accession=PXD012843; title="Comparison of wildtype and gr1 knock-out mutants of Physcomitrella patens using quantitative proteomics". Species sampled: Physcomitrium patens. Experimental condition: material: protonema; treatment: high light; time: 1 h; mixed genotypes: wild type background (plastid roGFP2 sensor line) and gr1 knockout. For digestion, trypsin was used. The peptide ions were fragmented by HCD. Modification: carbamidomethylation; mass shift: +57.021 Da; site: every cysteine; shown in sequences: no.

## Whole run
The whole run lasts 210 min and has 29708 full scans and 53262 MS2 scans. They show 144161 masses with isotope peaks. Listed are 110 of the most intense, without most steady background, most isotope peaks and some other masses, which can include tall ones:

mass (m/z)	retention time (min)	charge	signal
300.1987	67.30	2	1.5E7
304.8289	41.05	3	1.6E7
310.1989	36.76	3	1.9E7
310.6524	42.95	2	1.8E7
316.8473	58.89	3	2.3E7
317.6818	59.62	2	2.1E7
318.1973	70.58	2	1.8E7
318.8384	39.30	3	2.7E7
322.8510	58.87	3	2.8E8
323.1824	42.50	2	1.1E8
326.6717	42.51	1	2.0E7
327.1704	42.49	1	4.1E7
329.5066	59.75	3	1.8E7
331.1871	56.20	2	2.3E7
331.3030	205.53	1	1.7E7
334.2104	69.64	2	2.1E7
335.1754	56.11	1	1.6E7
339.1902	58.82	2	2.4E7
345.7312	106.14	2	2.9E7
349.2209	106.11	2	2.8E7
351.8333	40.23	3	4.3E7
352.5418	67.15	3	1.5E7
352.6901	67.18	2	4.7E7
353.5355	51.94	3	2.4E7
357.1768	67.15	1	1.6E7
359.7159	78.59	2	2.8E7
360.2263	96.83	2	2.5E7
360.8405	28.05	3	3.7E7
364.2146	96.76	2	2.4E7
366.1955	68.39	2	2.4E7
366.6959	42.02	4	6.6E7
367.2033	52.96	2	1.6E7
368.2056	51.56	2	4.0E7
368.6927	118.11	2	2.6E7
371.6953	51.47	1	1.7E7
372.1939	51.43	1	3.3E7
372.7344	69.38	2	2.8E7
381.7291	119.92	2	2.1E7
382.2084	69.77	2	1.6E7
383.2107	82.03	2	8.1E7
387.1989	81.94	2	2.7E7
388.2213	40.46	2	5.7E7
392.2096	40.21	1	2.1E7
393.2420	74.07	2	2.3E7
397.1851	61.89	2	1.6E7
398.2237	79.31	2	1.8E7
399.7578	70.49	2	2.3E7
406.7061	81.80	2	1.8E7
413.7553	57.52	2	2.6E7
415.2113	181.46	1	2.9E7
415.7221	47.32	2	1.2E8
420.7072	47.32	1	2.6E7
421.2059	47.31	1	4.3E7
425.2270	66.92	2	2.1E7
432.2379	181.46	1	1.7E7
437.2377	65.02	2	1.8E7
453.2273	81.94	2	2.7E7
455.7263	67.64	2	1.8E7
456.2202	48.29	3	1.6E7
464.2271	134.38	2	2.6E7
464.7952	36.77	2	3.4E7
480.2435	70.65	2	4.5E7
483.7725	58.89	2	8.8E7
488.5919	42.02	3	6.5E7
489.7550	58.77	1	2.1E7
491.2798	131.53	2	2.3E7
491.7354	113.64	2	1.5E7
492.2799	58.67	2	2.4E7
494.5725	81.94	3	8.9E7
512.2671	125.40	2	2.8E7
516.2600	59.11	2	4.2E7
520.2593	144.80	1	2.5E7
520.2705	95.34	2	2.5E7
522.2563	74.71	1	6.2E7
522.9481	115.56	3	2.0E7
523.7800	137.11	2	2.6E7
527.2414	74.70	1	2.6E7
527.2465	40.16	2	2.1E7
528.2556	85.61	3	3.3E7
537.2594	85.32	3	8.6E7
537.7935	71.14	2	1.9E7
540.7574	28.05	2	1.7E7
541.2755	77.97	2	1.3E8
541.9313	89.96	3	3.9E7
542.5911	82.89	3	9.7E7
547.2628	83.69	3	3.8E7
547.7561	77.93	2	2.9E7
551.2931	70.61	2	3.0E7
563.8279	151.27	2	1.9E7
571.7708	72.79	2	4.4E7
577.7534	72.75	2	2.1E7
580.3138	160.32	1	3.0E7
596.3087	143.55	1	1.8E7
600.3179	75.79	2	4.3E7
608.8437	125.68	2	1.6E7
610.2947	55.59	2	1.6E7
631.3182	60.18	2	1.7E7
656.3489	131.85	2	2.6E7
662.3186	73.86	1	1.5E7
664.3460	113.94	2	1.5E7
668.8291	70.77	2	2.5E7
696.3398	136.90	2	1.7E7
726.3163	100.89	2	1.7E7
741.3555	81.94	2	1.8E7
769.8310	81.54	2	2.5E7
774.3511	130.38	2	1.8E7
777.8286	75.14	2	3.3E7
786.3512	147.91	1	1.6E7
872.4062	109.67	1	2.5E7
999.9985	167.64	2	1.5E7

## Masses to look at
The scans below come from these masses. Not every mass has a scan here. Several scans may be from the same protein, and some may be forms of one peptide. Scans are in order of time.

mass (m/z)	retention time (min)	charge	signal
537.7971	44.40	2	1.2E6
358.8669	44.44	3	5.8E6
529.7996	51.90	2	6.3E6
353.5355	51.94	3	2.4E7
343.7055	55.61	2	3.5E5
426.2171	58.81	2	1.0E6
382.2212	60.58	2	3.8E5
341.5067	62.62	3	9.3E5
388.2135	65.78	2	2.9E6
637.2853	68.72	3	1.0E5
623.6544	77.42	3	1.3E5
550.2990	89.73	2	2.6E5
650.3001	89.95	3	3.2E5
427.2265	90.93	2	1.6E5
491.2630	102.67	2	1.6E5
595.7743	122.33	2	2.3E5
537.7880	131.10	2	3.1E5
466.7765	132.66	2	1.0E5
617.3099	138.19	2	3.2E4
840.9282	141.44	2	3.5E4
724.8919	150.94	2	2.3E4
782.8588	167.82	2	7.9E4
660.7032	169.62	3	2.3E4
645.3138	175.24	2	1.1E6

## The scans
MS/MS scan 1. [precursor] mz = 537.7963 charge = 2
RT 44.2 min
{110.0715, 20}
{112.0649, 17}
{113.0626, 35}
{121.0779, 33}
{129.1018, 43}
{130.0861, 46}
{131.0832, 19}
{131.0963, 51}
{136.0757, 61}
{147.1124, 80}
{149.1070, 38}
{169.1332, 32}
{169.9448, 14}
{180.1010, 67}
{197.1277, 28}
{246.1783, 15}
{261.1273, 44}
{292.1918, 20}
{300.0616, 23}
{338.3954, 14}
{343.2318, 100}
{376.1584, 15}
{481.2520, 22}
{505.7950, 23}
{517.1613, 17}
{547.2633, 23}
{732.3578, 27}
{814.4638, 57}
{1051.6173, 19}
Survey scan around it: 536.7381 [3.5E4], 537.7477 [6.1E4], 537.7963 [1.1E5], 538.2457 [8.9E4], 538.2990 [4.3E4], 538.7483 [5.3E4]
Assignments: 147.1124: y1 +K | 246.1783: y2 +V | 343.2318: y3 +P | 814.4638: y7 | 481.2520: y8²⁺ +M[Oxidation] | 261.1273: b2 +IM[Oxidation] | 732.3578: b6 | 129.1018: y1-H2O | 130.0861: y1-NH3 | 197.1277: b2-CH4SO | 505.7950: parent-CH4SO²⁺
Matches:
* IM[Oxidation]VEKDPVK [99%]
Source protein: Photosystem I P700 chlorophyll a apoprotein A1 (psaA, Q8MFA3)

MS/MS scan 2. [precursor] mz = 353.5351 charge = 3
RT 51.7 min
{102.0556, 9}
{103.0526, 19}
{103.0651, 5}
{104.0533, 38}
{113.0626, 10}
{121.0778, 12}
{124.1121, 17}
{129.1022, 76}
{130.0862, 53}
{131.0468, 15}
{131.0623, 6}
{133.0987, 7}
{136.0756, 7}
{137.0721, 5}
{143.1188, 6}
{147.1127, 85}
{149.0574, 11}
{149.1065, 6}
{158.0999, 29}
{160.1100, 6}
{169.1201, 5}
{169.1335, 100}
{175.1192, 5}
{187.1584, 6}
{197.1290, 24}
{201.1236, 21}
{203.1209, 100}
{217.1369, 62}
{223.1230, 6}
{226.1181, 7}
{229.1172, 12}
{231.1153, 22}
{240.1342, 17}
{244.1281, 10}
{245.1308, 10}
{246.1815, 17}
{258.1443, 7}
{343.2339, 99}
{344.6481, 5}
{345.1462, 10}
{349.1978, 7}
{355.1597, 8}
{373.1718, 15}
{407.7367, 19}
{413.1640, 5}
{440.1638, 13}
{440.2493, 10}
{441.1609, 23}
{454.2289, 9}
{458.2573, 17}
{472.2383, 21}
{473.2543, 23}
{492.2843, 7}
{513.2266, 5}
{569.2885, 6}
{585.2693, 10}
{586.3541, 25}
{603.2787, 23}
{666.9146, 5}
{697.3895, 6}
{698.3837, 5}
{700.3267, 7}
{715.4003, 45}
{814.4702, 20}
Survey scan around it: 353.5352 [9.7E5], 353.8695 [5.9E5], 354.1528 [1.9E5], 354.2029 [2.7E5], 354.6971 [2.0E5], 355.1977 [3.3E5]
Against scan 1, this peptide measures about 15.99 Da lighter. Shared peaks include scan 1's y1, y2, y3 and y7. Shifted by that mass, divided by the ion's charge: that scan's b2 to 245.1308, y8²⁺ to 473.2543.
Assignments: 147.1127: y1 +K | 246.1815: y2 +V | 343.2339: y3 +P | 458.2573: y4 +D | 586.3541: y5 +K | 715.4003: y6 +E | 814.4702: y7 +V | 407.7367: y7²⁺ | 473.2543: y8²⁺ +M | 245.1308: b2 +IM | 129.1022: y1-H2O | 130.0862: y1-NH3 | 440.2493: y4-H2O | 697.3895: y6-H2O | 698.3837: y6-NH3 | 349.1978: y6-H2O²⁺ | 217.1369: a2 | 169.1335: int PV-CO | 197.1290: int PV | 201.1236: int VE-CO | 203.1209: int MV-CO | 229.1172: int VE | 231.1153: int MV | 240.1342: int EK-H2O | 244.1281: int KD | 258.1443: int EK | 355.1597: int EKD-H2O | 373.1718: int EKD | 472.2383: int VEKD | 102.0556: immonium E | 104.0533: immonium M
Matches:
* IMVEKDPVK [99%]
Source protein: Photosystem I P700 chlorophyll a apoprotein A1 (psaA, Q8MFA3)

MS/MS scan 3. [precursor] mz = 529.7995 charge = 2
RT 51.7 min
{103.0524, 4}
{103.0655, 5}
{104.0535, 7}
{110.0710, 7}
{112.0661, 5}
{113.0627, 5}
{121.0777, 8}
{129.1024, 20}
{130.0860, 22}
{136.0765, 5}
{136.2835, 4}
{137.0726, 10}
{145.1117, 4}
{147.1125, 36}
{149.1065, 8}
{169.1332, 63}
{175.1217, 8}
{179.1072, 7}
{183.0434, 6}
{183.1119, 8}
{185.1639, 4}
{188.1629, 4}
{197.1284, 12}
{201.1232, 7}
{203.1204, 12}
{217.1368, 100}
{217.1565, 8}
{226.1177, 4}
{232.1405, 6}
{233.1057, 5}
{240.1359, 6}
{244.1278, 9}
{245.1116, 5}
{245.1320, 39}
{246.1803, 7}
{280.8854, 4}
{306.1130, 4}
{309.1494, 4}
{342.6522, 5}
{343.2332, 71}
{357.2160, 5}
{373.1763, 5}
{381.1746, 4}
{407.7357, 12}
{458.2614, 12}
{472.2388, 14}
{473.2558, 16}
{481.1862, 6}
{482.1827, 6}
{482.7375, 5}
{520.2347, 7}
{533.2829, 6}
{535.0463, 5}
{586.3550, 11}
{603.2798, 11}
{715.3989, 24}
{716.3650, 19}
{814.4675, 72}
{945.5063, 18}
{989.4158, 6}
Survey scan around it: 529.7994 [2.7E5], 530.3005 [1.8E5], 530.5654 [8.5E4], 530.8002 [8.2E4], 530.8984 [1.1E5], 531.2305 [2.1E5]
Same neutral mass as scan 2, at another charge and at about the same time. Shared peaks include that scan's y2, y3, y4, y5, y6, y7, y7²⁺ and y8²⁺.
Assignments: 147.1125: y1 +K | 246.1803: y2 +V | 343.2332: y3 +P | 458.2614: y4 +D | 586.3550: y5 +K | 715.3989: y6 +E | 814.4675: y7 +V | 407.7357: y7²⁺ | 945.5063: y8 +M | 473.2558: y8²⁺ | 245.1320: b2 +IM | 716.3650: b6 | 129.1024: y1-H2O | 130.0860: y1-NH3 | 217.1368: a2 | 169.1332: int PV-CO | 197.1284: int PV | 244.1278: int KD | 472.2388: int VEKD | 104.0535: immonium M
Matches:
* IMVEKDPVK [99%]
Source protein: Photosystem I P700 chlorophyll a apoprotein A1 (psaA, Q8MFA3)

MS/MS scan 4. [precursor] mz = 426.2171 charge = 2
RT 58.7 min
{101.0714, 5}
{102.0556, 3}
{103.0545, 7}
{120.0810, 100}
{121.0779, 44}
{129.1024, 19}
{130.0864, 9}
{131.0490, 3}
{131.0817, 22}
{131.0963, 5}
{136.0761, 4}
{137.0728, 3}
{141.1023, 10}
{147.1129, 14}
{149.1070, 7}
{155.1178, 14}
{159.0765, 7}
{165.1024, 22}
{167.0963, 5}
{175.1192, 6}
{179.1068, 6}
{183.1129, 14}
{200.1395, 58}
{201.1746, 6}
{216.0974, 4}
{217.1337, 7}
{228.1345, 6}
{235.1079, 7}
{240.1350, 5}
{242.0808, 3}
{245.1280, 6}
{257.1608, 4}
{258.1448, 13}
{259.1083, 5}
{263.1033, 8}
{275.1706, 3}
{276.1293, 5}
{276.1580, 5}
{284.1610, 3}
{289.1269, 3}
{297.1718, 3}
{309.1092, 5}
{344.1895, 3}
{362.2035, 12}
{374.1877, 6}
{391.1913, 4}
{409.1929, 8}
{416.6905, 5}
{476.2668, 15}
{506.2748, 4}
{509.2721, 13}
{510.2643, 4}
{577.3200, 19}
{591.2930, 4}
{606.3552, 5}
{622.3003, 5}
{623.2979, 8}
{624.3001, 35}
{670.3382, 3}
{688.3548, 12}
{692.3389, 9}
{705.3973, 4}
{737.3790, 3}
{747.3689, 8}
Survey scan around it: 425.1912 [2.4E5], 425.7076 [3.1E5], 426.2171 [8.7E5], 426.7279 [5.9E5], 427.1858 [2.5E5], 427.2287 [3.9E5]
Assignments: 147.1129: y1 +K | 275.1706: y2 +Q | 362.2035: y3 +S | 509.2721: y4 +F | 624.3001: y5 +D | 737.3790: y6 +I | 228.1345: b2 +NI | 129.1024: y1-H2O | 130.0864: y1-NH3 | 257.1608: y2-H2O | 258.1448: y2-NH3 | 344.1895: y3-H2O | 200.1395: a2 | 101.0714: immonium Q | 120.0810: immonium F
Matches:
* NIDFSQK [99%]
Source protein: Small ribosomal subunit protein uS4c (rps4, Q6YXP3)

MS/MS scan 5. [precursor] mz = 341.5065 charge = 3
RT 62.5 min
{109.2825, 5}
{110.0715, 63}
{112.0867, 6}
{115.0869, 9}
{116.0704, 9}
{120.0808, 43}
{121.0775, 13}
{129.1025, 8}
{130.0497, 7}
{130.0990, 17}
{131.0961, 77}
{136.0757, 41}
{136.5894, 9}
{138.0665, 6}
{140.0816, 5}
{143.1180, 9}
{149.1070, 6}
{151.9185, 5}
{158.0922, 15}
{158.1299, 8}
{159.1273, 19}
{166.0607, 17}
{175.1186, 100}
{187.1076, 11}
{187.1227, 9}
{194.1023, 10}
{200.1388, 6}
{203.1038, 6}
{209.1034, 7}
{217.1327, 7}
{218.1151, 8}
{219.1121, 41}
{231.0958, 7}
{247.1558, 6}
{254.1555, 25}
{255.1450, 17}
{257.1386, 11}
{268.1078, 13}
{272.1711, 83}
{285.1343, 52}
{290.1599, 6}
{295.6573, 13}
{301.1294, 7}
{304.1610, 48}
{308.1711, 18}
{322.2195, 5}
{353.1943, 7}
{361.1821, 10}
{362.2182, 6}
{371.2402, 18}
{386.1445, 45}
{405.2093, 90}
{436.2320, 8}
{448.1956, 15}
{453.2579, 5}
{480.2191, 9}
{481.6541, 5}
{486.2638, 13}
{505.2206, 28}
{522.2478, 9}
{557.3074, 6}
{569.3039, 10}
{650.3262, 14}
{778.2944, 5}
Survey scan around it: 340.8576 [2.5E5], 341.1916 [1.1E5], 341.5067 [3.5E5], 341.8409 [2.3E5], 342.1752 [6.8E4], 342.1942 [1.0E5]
Assignments: 175.1186: y1 +R | 304.1610: y2 +E | 405.2093: y3 +T | 285.1343: b2 +FH | 448.1956: b3 +Y | 505.2206: b4 +G | 158.0922: y1-NH3 | 194.1023: y3-H2O²⁺ | 557.3074: y5-H2O | 361.1821: y6-NH3²⁺ | 257.1386: a2 | 203.1038: int TE-CO | 231.0958: int TE | 301.1294: int HY | 110.0715: immonium H | 112.0867: immonium R-NH3 | 120.0808: immonium F | 136.0757: immonium Y
Matches:
* FHYGITER [99%]
Source protein: Small ribosomal subunit protein uS4c (rps4, Q6YXP3)

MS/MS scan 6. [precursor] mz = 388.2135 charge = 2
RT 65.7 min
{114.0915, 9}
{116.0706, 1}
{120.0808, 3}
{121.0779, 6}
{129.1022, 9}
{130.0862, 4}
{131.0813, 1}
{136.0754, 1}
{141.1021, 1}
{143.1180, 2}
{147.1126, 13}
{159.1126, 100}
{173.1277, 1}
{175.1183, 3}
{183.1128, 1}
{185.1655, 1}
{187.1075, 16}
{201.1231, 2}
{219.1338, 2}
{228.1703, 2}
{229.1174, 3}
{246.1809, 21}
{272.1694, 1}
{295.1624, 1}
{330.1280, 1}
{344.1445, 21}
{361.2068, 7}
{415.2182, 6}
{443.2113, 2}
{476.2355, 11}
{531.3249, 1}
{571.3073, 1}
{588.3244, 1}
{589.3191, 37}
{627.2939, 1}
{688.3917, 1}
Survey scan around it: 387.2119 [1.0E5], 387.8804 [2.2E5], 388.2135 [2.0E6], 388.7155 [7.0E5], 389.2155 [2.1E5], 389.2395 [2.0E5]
Assignments: 147.1126: y1 +K | 246.1809: y2 +V | 361.2068: y3 +D | 476.2355: y4 +D | 589.3191: y5 +I | 295.1624: y5²⁺ | 688.3917: y6 +V | 187.1075: b2 +SV | 415.2182: b4 +ID | 129.1022: y1-H2O | 130.0862: y1-NH3 | 228.1703: y2-H2O | 571.3073: y5-H2O | 159.1126: a2 | 201.1231: int ID-CO | 229.1174: int ID | 330.1280: int DDV | 344.1445: int IDD | 443.2113: int VIDD
Matches:
* SVIDDVK [99%]
Source protein: alanine--glyoxylate transaminase (LOC112274328, A9TY57)

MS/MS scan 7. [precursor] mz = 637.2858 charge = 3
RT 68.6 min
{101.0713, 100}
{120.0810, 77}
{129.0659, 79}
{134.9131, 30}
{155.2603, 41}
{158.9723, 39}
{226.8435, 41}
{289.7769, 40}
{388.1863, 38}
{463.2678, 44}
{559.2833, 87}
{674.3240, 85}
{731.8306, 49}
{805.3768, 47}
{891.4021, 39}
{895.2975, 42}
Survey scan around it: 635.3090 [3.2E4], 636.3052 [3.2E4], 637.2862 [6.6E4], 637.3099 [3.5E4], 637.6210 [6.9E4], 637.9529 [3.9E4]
Assignments: 559.2833: y5 | 674.3240: y12²⁺ | 731.8306: y13²⁺ +D | 805.3768: y14²⁺ +F | 891.4021: y16²⁺ +GD | 129.0659: b2 +GA | 388.1863: y3-NH3 | 101.0713: a2 | 120.0810: immonium F
Matches:
* GAGDFDTAEETEKPGTER [90%]
Source protein: Uncharacterized protein (LOC112292586, A0A2K1JCT9)

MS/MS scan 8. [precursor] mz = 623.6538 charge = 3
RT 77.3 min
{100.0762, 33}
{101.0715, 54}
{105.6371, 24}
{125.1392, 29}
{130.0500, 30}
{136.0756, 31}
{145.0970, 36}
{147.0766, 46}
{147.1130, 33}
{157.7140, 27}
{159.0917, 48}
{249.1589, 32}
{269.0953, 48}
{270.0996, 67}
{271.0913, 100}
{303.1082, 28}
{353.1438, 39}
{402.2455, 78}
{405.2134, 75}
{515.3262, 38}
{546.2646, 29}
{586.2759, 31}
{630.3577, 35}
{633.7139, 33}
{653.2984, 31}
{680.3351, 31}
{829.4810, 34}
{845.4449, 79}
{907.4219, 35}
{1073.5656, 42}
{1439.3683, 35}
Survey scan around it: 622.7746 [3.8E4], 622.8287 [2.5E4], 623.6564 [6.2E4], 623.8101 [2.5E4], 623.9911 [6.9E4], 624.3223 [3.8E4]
Assignments: 402.2455: y4 | 515.3262: y5 +I | 630.3577: y6 +D | 845.4449: y8 +TN | 680.3351: b6 | 907.4219: b9-H2O
Matches:
* VVHNETSTGVTNDIGAVR [90%]
Source protein: alanine--glyoxylate transaminase (LOC112274328, A9TY57)

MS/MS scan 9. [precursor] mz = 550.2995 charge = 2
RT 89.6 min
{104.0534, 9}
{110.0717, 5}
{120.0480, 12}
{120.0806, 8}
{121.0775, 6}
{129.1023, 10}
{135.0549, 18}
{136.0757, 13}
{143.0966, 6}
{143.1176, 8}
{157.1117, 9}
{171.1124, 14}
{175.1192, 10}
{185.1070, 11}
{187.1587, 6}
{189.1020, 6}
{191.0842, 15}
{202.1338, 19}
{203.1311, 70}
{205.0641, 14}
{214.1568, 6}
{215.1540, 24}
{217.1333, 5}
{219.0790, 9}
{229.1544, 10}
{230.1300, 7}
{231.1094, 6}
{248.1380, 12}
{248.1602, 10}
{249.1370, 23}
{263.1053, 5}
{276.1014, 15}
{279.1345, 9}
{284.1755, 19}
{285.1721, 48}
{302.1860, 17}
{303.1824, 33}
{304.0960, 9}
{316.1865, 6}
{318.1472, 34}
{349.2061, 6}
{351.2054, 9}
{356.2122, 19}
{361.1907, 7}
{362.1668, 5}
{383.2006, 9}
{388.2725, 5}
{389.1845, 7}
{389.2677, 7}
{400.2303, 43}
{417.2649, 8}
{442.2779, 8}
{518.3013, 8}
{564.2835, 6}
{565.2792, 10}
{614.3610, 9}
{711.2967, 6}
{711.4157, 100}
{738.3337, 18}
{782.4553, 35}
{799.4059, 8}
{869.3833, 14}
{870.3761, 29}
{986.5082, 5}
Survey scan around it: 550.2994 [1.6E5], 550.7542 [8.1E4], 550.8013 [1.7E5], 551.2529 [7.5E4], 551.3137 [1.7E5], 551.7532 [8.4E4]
Assignments: 175.1192: y1 +R | 303.1824: y3 +GA | 400.2303: y4 +P | 614.3610: y6 +TI | 711.4157: y7 +P | 356.2122: y7²⁺ | 782.4553: y8 +A | 986.5082: y10 +GM[Oxidation] | 171.1124: b2 +LG | 318.1472: b3 +M[Oxidation] | 389.1845: b4 +A | 383.2006: y4-NH3 | 143.1176: a2 | 361.1907: a4 | 518.3013: parent-CH4SO²⁺ | 276.1014: int GM[Oxidation]A | 104.0534: immonium M
Matches:
* LGM[Oxidation]APTIPGAR [99%]
Source protein: Small ribosomal subunit protein uS4c (rps4, Q6YXP3)

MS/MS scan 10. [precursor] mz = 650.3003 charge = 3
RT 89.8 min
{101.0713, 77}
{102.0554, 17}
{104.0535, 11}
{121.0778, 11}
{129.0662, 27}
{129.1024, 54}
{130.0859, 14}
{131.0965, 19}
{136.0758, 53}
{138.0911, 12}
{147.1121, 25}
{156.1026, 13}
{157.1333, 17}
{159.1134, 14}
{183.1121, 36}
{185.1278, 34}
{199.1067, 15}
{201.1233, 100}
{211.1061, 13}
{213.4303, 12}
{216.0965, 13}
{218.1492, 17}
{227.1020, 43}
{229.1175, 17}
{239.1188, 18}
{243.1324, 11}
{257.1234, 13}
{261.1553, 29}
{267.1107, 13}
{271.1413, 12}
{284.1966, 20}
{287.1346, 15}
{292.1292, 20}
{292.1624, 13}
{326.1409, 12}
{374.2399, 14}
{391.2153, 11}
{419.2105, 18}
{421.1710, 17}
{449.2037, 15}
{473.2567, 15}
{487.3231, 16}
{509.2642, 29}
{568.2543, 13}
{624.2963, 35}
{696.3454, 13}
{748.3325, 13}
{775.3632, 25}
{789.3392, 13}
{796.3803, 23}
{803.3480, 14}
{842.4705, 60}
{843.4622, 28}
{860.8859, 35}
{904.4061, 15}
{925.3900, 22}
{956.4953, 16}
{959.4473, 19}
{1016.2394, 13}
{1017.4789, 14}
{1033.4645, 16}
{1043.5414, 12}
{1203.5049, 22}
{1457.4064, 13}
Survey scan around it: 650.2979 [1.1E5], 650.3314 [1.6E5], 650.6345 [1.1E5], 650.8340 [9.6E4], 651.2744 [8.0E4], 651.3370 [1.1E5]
Assignments: 147.1121: y1 +K | 218.1492: y2 +A | 624.2963: y5 +DYQ | 796.3803: y7 +TA | 959.4473: y8 +Y | 1203.5049: y10 +DE | 860.8859: y14²⁺ | 229.1175: b2 +EV | 129.1024: y1-H2O | 130.0859: y1-NH3 | 803.3480: y13-H2O²⁺ | 211.1061: b2-H2O | 568.2543: b9-H2O²⁺ | 102.0554: a1 | 201.1233: a2 | 101.0713: immonium Q | 136.0758: immonium Y
Matches:
* EVPEYKDEYTADYQAK [99%]
Source protein: Uncharacterized protein (LOC112273421, A9T1X0)
Probable co-eluting peptide: GAQSNPEELLNK (2+, m/z 650.33): 129.0662: b2 | 257.1234: b3 | 261.1553: y2 | 374.2399: y3 | 487.3231: y4 | 956.4953: y8

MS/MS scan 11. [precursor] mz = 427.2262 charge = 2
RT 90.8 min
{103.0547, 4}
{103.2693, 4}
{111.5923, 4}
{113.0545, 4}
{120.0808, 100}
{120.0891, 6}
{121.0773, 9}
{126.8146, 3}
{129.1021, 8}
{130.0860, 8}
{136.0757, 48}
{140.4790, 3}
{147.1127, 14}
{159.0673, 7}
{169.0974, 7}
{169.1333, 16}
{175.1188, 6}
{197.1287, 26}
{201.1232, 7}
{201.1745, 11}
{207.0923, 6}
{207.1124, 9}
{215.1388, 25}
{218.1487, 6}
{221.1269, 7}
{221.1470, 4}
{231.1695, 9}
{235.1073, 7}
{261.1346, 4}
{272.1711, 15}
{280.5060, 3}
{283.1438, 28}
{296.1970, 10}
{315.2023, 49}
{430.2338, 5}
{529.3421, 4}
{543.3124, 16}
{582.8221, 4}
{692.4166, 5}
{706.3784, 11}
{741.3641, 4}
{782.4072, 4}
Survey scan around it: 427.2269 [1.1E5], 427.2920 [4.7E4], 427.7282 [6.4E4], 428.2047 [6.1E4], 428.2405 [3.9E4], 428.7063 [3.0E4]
Assignments: 147.1127: y1 +K | 218.1487: y2 +A | 315.2023: y3 +P | 430.2338: y4 +D | 543.3124: y5 +I | 706.3784: y6 +Y | 129.1021: y1-H2O | 130.0860: y1-NH3 | 201.1232: y2-NH3 | 283.1438: a2 | 169.0974: int PA | 120.0808: immonium F | 136.0757: immonium Y
Matches:
* FYIDPAK [99%]
Source protein: H/ACA ribonucleoprotein complex subunit (LOC112282177, A0A2K1KLD0)

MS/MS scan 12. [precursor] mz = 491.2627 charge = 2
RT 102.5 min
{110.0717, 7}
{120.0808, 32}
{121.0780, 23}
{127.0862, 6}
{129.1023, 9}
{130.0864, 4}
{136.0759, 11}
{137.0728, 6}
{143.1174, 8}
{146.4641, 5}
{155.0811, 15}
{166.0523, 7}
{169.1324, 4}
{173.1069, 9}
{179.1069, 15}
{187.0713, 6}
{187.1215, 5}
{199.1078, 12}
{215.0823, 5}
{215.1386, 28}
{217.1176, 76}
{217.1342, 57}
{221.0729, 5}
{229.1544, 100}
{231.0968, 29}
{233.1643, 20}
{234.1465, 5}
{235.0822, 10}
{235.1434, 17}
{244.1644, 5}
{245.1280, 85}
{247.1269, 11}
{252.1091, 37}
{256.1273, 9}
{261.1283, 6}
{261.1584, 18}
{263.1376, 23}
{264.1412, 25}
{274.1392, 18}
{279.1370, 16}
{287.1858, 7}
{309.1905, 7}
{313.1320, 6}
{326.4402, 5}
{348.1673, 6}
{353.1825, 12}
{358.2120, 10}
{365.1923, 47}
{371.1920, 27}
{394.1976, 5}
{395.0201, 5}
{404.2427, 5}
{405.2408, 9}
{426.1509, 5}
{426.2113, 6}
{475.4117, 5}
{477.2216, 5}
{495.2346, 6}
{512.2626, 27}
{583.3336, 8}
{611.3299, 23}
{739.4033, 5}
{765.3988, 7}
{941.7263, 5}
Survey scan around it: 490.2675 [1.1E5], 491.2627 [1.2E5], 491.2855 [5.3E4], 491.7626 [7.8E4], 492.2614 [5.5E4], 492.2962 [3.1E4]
Assignments: 217.1176: y2 +PT | 274.1392: y3 +G | 371.1920: y4 +P | 252.1091: b2 +NH | 365.1923: b3 +L | 512.2626: b4 +F | 611.3299: b5 +V | 765.3988: b7 +PG | 199.1078: y2-H2O | 256.1273: y3-H2O | 353.1825: y4-H2O | 235.0822: b2-NH3 | 348.1673: b3-NH3 | 495.2346: b4-NH3 | 583.3336: a5 | 110.0717: immonium H | 120.0808: immonium F
Matches:
* NHLFVPGPT [99%]
Source protein: alanine--glyoxylate transaminase (LOC112274328, A9TY57)

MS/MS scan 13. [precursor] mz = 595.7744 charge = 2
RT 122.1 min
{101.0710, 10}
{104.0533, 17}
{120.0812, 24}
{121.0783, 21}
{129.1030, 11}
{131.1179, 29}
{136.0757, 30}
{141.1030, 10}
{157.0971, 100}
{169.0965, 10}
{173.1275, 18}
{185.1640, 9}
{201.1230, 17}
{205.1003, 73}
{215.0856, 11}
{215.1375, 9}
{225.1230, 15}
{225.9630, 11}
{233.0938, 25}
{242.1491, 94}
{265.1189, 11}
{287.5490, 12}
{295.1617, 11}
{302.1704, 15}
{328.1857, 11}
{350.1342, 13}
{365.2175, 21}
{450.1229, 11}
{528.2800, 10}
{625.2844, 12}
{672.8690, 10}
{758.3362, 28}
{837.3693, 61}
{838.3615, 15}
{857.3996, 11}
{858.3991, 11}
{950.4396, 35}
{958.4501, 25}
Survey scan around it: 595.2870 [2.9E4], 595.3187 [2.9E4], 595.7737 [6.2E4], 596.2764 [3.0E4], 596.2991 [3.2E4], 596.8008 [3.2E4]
Assignments: 365.2175: y3 +FAK | 528.2800: y4 +Y | 758.3362: y6 +DD | 857.3996: y7 +V | 958.4501: y8 +T | 233.0938: b2 +TM | 129.1030: y1-H2O | 201.1230: y2-NH3 | 215.0856: b2-H2O | 205.1003: a2 | 104.0533: immonium M | 120.0812: immonium F | 136.0757: immonium Y | 858.3991: y7+i
Matches:
* TMTVDDYFAK [99%]
Source protein: Uncharacterized protein (LOC112273421, A9T1X0)

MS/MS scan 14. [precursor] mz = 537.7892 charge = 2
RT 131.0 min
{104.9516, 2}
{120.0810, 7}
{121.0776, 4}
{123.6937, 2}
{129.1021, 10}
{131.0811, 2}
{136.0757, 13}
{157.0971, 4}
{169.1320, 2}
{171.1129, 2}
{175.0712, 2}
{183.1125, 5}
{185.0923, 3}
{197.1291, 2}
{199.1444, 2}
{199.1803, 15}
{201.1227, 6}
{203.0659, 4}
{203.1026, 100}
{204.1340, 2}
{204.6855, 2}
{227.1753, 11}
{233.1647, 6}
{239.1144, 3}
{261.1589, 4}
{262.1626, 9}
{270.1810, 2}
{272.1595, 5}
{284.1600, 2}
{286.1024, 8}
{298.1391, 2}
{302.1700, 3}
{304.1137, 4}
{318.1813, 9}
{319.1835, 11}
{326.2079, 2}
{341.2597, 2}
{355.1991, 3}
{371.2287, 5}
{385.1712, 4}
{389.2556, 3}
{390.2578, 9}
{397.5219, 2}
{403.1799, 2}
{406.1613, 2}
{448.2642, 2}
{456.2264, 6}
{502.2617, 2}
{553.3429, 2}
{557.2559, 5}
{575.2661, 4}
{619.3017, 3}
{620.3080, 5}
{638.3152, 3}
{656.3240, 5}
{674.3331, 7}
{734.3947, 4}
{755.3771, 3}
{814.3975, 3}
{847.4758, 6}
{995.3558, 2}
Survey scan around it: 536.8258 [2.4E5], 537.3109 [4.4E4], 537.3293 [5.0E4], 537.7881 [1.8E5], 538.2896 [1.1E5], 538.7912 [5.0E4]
Assignments: 203.1026: y2 +PS | 302.1700: y3 +V | 203.0659: b2 +SD | 304.1137: b3 +T | 403.1799: b4 +V | 575.2661: b6 +TA | 674.3331: b7 +V | 185.0923: y2-H2O | 284.1600: y3-H2O | 286.1024: b3-H2O | 385.1712: b4-H2O | 557.2559: b6-H2O | 656.3240: b7-H2O | 175.0712: a2 | 169.1320: int VP-CO | 171.1129: int AV | 183.1125: int TV-H2O | 197.1291: int VP | 199.1444: int VV | 201.1227: int TV | 270.1810: int AVV | 272.1595: int VTA | 371.2287: int VTAV
Matches:
* SDTVTAVVVPS [99%]
Source protein: alanine--glyoxylate transaminase (LOC112274328, A9TY57)

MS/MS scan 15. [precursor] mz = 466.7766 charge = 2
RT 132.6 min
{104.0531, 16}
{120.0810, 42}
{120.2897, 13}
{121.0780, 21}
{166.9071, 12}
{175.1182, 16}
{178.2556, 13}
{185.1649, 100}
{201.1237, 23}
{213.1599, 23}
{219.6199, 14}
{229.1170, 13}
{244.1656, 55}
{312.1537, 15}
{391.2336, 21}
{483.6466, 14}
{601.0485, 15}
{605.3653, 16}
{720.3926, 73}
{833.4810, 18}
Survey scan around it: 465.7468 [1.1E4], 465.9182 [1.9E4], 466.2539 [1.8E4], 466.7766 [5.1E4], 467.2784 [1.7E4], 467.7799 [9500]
Assignments: 244.1656: y2 +PK | 391.2336: y3 +F | 605.3653: y5 +IT | 720.3926: y6 +D | 833.4810: y7 +I | 213.1599: b2 +VI | 185.1649: a2 | 201.1237: int ID-CO | 229.1170: int ID | 120.0810: immonium F
Matches:
* VIDITFPK [99%]
Source protein: glutamate synthase (NADH) (LOC112283025, A0A2K1KKC9)

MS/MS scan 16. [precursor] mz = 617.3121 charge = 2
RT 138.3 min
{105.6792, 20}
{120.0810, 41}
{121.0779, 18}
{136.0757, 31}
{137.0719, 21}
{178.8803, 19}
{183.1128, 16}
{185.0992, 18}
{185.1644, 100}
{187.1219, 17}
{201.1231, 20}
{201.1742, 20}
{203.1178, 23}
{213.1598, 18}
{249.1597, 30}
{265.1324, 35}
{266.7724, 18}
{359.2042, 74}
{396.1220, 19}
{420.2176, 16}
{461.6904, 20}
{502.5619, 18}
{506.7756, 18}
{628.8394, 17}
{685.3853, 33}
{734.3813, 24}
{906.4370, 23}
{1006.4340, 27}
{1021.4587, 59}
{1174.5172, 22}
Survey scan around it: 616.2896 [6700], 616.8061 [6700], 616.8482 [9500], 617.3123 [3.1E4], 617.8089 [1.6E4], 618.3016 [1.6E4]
Assignments: 359.2042: y3 +PSR | 734.3813: y6 +FLD | 906.4370: y8 +GD | 1021.4587: y9 +D | 213.1598: b2 +VL | 185.1644: a2 | 120.0810: immonium F
Matches:
* VLDGDFLDPSR [90%]
Source protein: Uncharacterized protein (LOC112292586, A0A2K1JCT9)

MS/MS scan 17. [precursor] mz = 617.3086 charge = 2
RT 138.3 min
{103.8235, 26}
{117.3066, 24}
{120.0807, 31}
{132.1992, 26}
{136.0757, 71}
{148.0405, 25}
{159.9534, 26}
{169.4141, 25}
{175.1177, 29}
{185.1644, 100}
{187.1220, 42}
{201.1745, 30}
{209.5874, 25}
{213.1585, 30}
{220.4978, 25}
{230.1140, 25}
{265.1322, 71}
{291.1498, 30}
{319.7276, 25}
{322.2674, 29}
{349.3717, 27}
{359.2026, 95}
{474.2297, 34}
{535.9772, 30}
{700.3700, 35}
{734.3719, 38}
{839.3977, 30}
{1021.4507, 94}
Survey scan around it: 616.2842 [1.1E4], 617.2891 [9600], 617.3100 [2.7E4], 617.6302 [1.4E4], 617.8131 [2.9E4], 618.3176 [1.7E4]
Same precursor as scan 16 and at about the same time. The peaks in common include scan 16's b2, y3, y6 and y9.
Assignments: 175.1177: y1 +R | 359.2026: y3 +PS | 474.2297: y4 +D | 734.3719: y6 +FL | 1021.4507: y9 +DGD | 213.1585: b2 +VL | 185.1644: a2 | 120.0807: immonium F
Matches:
* VLDGDFLDPSR [99%]
Source protein: Uncharacterized protein (LOC112292586, A0A2K1JCT9)

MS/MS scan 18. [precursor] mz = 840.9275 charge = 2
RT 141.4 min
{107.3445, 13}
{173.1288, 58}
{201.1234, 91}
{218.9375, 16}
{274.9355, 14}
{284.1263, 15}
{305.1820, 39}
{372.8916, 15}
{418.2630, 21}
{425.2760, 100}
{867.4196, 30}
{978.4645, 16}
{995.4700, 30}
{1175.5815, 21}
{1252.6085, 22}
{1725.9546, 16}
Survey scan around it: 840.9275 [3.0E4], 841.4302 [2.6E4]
Assignments: 305.1820: y3 +SAK | 418.2630: y4 +I | 867.4196: y8 | 995.4700: y9 +Q | 1252.6085: y12 +SGL | 201.1234: b2 +SL | 978.4645: y9-NH3 | 173.1288: a2
Matches:
* SLLDSGLQDGNYISAK [90%]
Source protein: glutamate synthase (NADH) (LOC112283025, A0A2K1KKC9)

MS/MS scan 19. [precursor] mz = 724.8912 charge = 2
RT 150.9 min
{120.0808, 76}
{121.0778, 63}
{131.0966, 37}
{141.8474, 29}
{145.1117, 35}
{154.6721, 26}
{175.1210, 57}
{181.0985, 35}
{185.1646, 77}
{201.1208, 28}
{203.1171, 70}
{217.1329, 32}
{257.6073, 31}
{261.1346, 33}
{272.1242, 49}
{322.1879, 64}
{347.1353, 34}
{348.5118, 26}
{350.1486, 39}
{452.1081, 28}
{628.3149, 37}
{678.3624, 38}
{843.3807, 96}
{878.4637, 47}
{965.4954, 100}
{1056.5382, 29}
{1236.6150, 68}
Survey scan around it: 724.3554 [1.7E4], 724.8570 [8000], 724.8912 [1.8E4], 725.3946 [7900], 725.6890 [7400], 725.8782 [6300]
Assignments: 175.1210: y1 +R | 322.1879: y2 +F | 678.3624: y6 | 878.4637: y8 +SI | 965.4954: y9 +S | 1236.6150: y12 +DGV | 185.1646: a2 | 201.1208: int SI | 272.1242: int VDG | 120.0808: immonium F
Matches:
* LVDGVSSIGAIDFR [90%]
Source protein: alanine--glyoxylate transaminase (LOC112274328, A9TY57)

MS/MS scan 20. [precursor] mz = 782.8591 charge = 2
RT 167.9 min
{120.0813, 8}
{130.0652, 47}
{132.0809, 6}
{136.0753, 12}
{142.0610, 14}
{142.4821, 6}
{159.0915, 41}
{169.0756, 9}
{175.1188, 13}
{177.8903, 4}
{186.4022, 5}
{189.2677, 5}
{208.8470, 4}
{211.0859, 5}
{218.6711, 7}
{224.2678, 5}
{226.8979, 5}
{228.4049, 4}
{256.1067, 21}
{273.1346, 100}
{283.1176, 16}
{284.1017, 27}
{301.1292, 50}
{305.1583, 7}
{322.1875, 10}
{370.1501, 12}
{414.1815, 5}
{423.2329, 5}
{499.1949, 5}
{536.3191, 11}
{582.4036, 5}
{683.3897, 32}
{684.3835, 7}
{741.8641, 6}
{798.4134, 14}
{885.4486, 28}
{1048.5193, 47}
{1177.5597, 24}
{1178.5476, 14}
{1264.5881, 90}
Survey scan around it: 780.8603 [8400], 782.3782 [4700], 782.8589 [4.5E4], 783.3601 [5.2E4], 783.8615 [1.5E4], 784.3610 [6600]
Assignments: 175.1188: y1 +R | 322.1875: y2 +F | 423.2329: y3 +T | 536.3191: y4 +L | 683.3897: y5 +F | 798.4134: y6 +D | 885.4486: y7 +S | 1048.5193: y8 +Y | 1177.5597: y9 +E | 1264.5881: y10 +S | 301.1292: b2 +NW | 305.1583: y2-NH3 | 283.1176: b2-H2O | 284.1017: b2-NH3 | 370.1501: b3-H2O | 499.1949: b4-H2O | 273.1346: a2 | 120.0813: immonium F | 136.0753: immonium Y | 159.0915: immonium W
Matches:
* NWSEYSDFLTFR [99%]
Source protein: Photosystem I P700 chlorophyll a apoprotein A1 (psaA, Q8MFA3)

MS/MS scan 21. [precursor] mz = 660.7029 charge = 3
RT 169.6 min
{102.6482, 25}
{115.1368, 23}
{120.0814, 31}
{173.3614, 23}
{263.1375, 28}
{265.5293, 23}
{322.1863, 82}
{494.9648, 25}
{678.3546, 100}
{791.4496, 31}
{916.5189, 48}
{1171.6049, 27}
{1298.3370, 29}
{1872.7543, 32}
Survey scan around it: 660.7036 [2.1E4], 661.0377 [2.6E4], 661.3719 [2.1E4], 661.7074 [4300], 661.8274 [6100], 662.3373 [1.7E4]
Assignments: 322.1863: y2 +FR | 678.3546: y6 | 791.4496: y7 +I | 916.5189: b9 | 120.0814: immonium F
Matches:
* HPALLLVDGVSSIGAIDFR [60%]
* anything else [40%]
Source protein: alanine--glyoxylate transaminase (LOC112274328, A9TY57), if the peptide is right

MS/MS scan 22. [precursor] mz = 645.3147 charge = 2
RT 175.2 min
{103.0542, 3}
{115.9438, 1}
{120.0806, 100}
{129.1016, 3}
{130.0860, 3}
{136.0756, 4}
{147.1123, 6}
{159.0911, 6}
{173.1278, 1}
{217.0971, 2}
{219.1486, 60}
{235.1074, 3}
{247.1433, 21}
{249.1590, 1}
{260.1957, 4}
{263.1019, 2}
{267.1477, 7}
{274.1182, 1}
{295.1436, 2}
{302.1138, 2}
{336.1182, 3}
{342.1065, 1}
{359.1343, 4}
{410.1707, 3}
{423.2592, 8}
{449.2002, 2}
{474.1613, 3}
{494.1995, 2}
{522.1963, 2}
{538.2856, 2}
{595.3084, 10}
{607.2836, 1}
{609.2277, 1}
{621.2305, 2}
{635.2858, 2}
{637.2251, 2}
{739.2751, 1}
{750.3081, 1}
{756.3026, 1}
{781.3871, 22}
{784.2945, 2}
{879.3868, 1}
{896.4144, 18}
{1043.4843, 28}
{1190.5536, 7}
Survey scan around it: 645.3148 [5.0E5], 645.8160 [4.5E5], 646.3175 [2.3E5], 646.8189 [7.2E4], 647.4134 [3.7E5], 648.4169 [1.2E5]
Assignments: 147.1123: y1 +K | 260.1957: y2 +L | 423.2592: y3 +Y | 538.2856: y4 +D | 595.3084: y5 +G | 781.3871: y6 +W | 896.4144: y7 +D | 1043.4843: y8 +F | 1190.5536: y9 +F | 247.1433: b2 +VF | 129.1016: y1-H2O | 130.0860: y1-NH3 | 879.3868: y7-NH3 | 219.1486: a2 | 235.1074: int FD-CO | 263.1019: int FD | 267.1477: int FF-CO | 274.1182: int DW-CO | 295.1436: int FF | 302.1138: int DW | 336.1182: int GDY | 359.1343: int DWG | 410.1707: int FFD | 449.2002: int GDYL | 474.1613: int DWGD | 522.1963: int WGDY | 120.0806: immonium F | 136.0756: immonium Y | 159.0911: immonium W
Matches:
* VFFDWGDYLK [99%]
Source protein: alanine--glyoxylate transaminase (LOC112274328, A9TY57)

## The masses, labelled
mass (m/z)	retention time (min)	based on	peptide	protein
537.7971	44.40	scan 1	IM[Oxidation]VEKDPVK	psaA
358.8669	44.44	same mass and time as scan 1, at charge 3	IM[Oxidation]VEKDPVK	psaA
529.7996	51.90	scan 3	IMVEKDPVK	psaA
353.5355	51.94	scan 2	IMVEKDPVK	psaA
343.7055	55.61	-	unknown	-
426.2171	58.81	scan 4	NIDFSQK	rps4
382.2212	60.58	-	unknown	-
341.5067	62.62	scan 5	FHYGITER	rps4
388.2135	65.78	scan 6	SVIDDVK	alanine--glyoxylate transaminase (A9TY57)
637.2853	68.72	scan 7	GAGDFDTAEETEKPGTER	Uncharacterized protein (A0A2K1JCT9)
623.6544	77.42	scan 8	VVHNETSTGVTNDIGAVR	alanine--glyoxylate transaminase (A9TY57)
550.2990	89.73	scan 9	LGM[Oxidation]APTIPGAR	rps4
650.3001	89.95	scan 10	EVPEYKDEYTADYQAK	Uncharacterized protein (A9T1X0)
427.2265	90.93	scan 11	FYIDPAK	H/ACA ribonucleoprotein complex subunit (A0A2K1KLD0)
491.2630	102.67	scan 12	NHLFVPGPT	alanine--glyoxylate transaminase (A9TY57)
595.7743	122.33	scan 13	TMTVDDYFAK	Uncharacterized protein (A9T1X0)
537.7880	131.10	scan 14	SDTVTAVVVPS	alanine--glyoxylate transaminase (A9TY57)
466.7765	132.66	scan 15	VIDITFPK	glutamate synthase (NADH) (A0A2K1KKC9)
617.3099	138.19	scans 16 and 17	VLDGDFLDPSR	Uncharacterized protein (A0A2K1JCT9)
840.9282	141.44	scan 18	SLLDSGLQDGNYISAK	glutamate synthase (NADH) (A0A2K1KKC9)
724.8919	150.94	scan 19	LVDGVSSIGAIDFR	alanine--glyoxylate transaminase (A9TY57)
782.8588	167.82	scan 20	NWSEYSDFLTFR	psaA
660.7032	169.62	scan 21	HPALLLVDGVSSIGAIDFR (uncertain)	alanine--glyoxylate transaminase (A9TY57), if the peptide is right
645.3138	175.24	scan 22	VFFDWGDYLK	alanine--glyoxylate transaminase (A9TY57)

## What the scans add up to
- Scans 1, 2, 3 and 20: 2 peptides of Photosystem I P700 chlorophyll a apoprotein A1 (psaA, Q8MFA3). These scans cover residues 12-20 and 265-276 of its 750 residues.
- Scans 4, 5 and 9: 3 peptides of Small ribosomal subunit protein uS4c (rps4, Q6YXP3). These scans cover residues 56-63, 98-108 and 151-157 of its 201 residues.
- Scans 6, 8, 12, 14, 19 and 22: 6 peptides of alanine--glyoxylate transaminase (LOC112274328, A9TY57). These scans cover residues 10-18, 46-52, 143-160, 173-186, 230-239 and 306-316 of its 402 residues. Scan 21 may belong here too.
- Scans 7, 16 and 17: 2 peptides of Uncharacterized protein (LOC112292586, A0A2K1JCT9). These scans cover residues 56-66 and 752-769 of its 950 residues.
- Scans 10 and 13: 2 peptides of Uncharacterized protein (LOC112273421, A9T1X0). These scans cover residues 89-104 and 142-151 of its 170 residues.
- Scans 15 and 18: 2 peptides of glutamate synthase (NADH) (LOC112283025, A0A2K1KKC9). These scans cover residues 703-710 and 1960-1975 of its 2251 residues.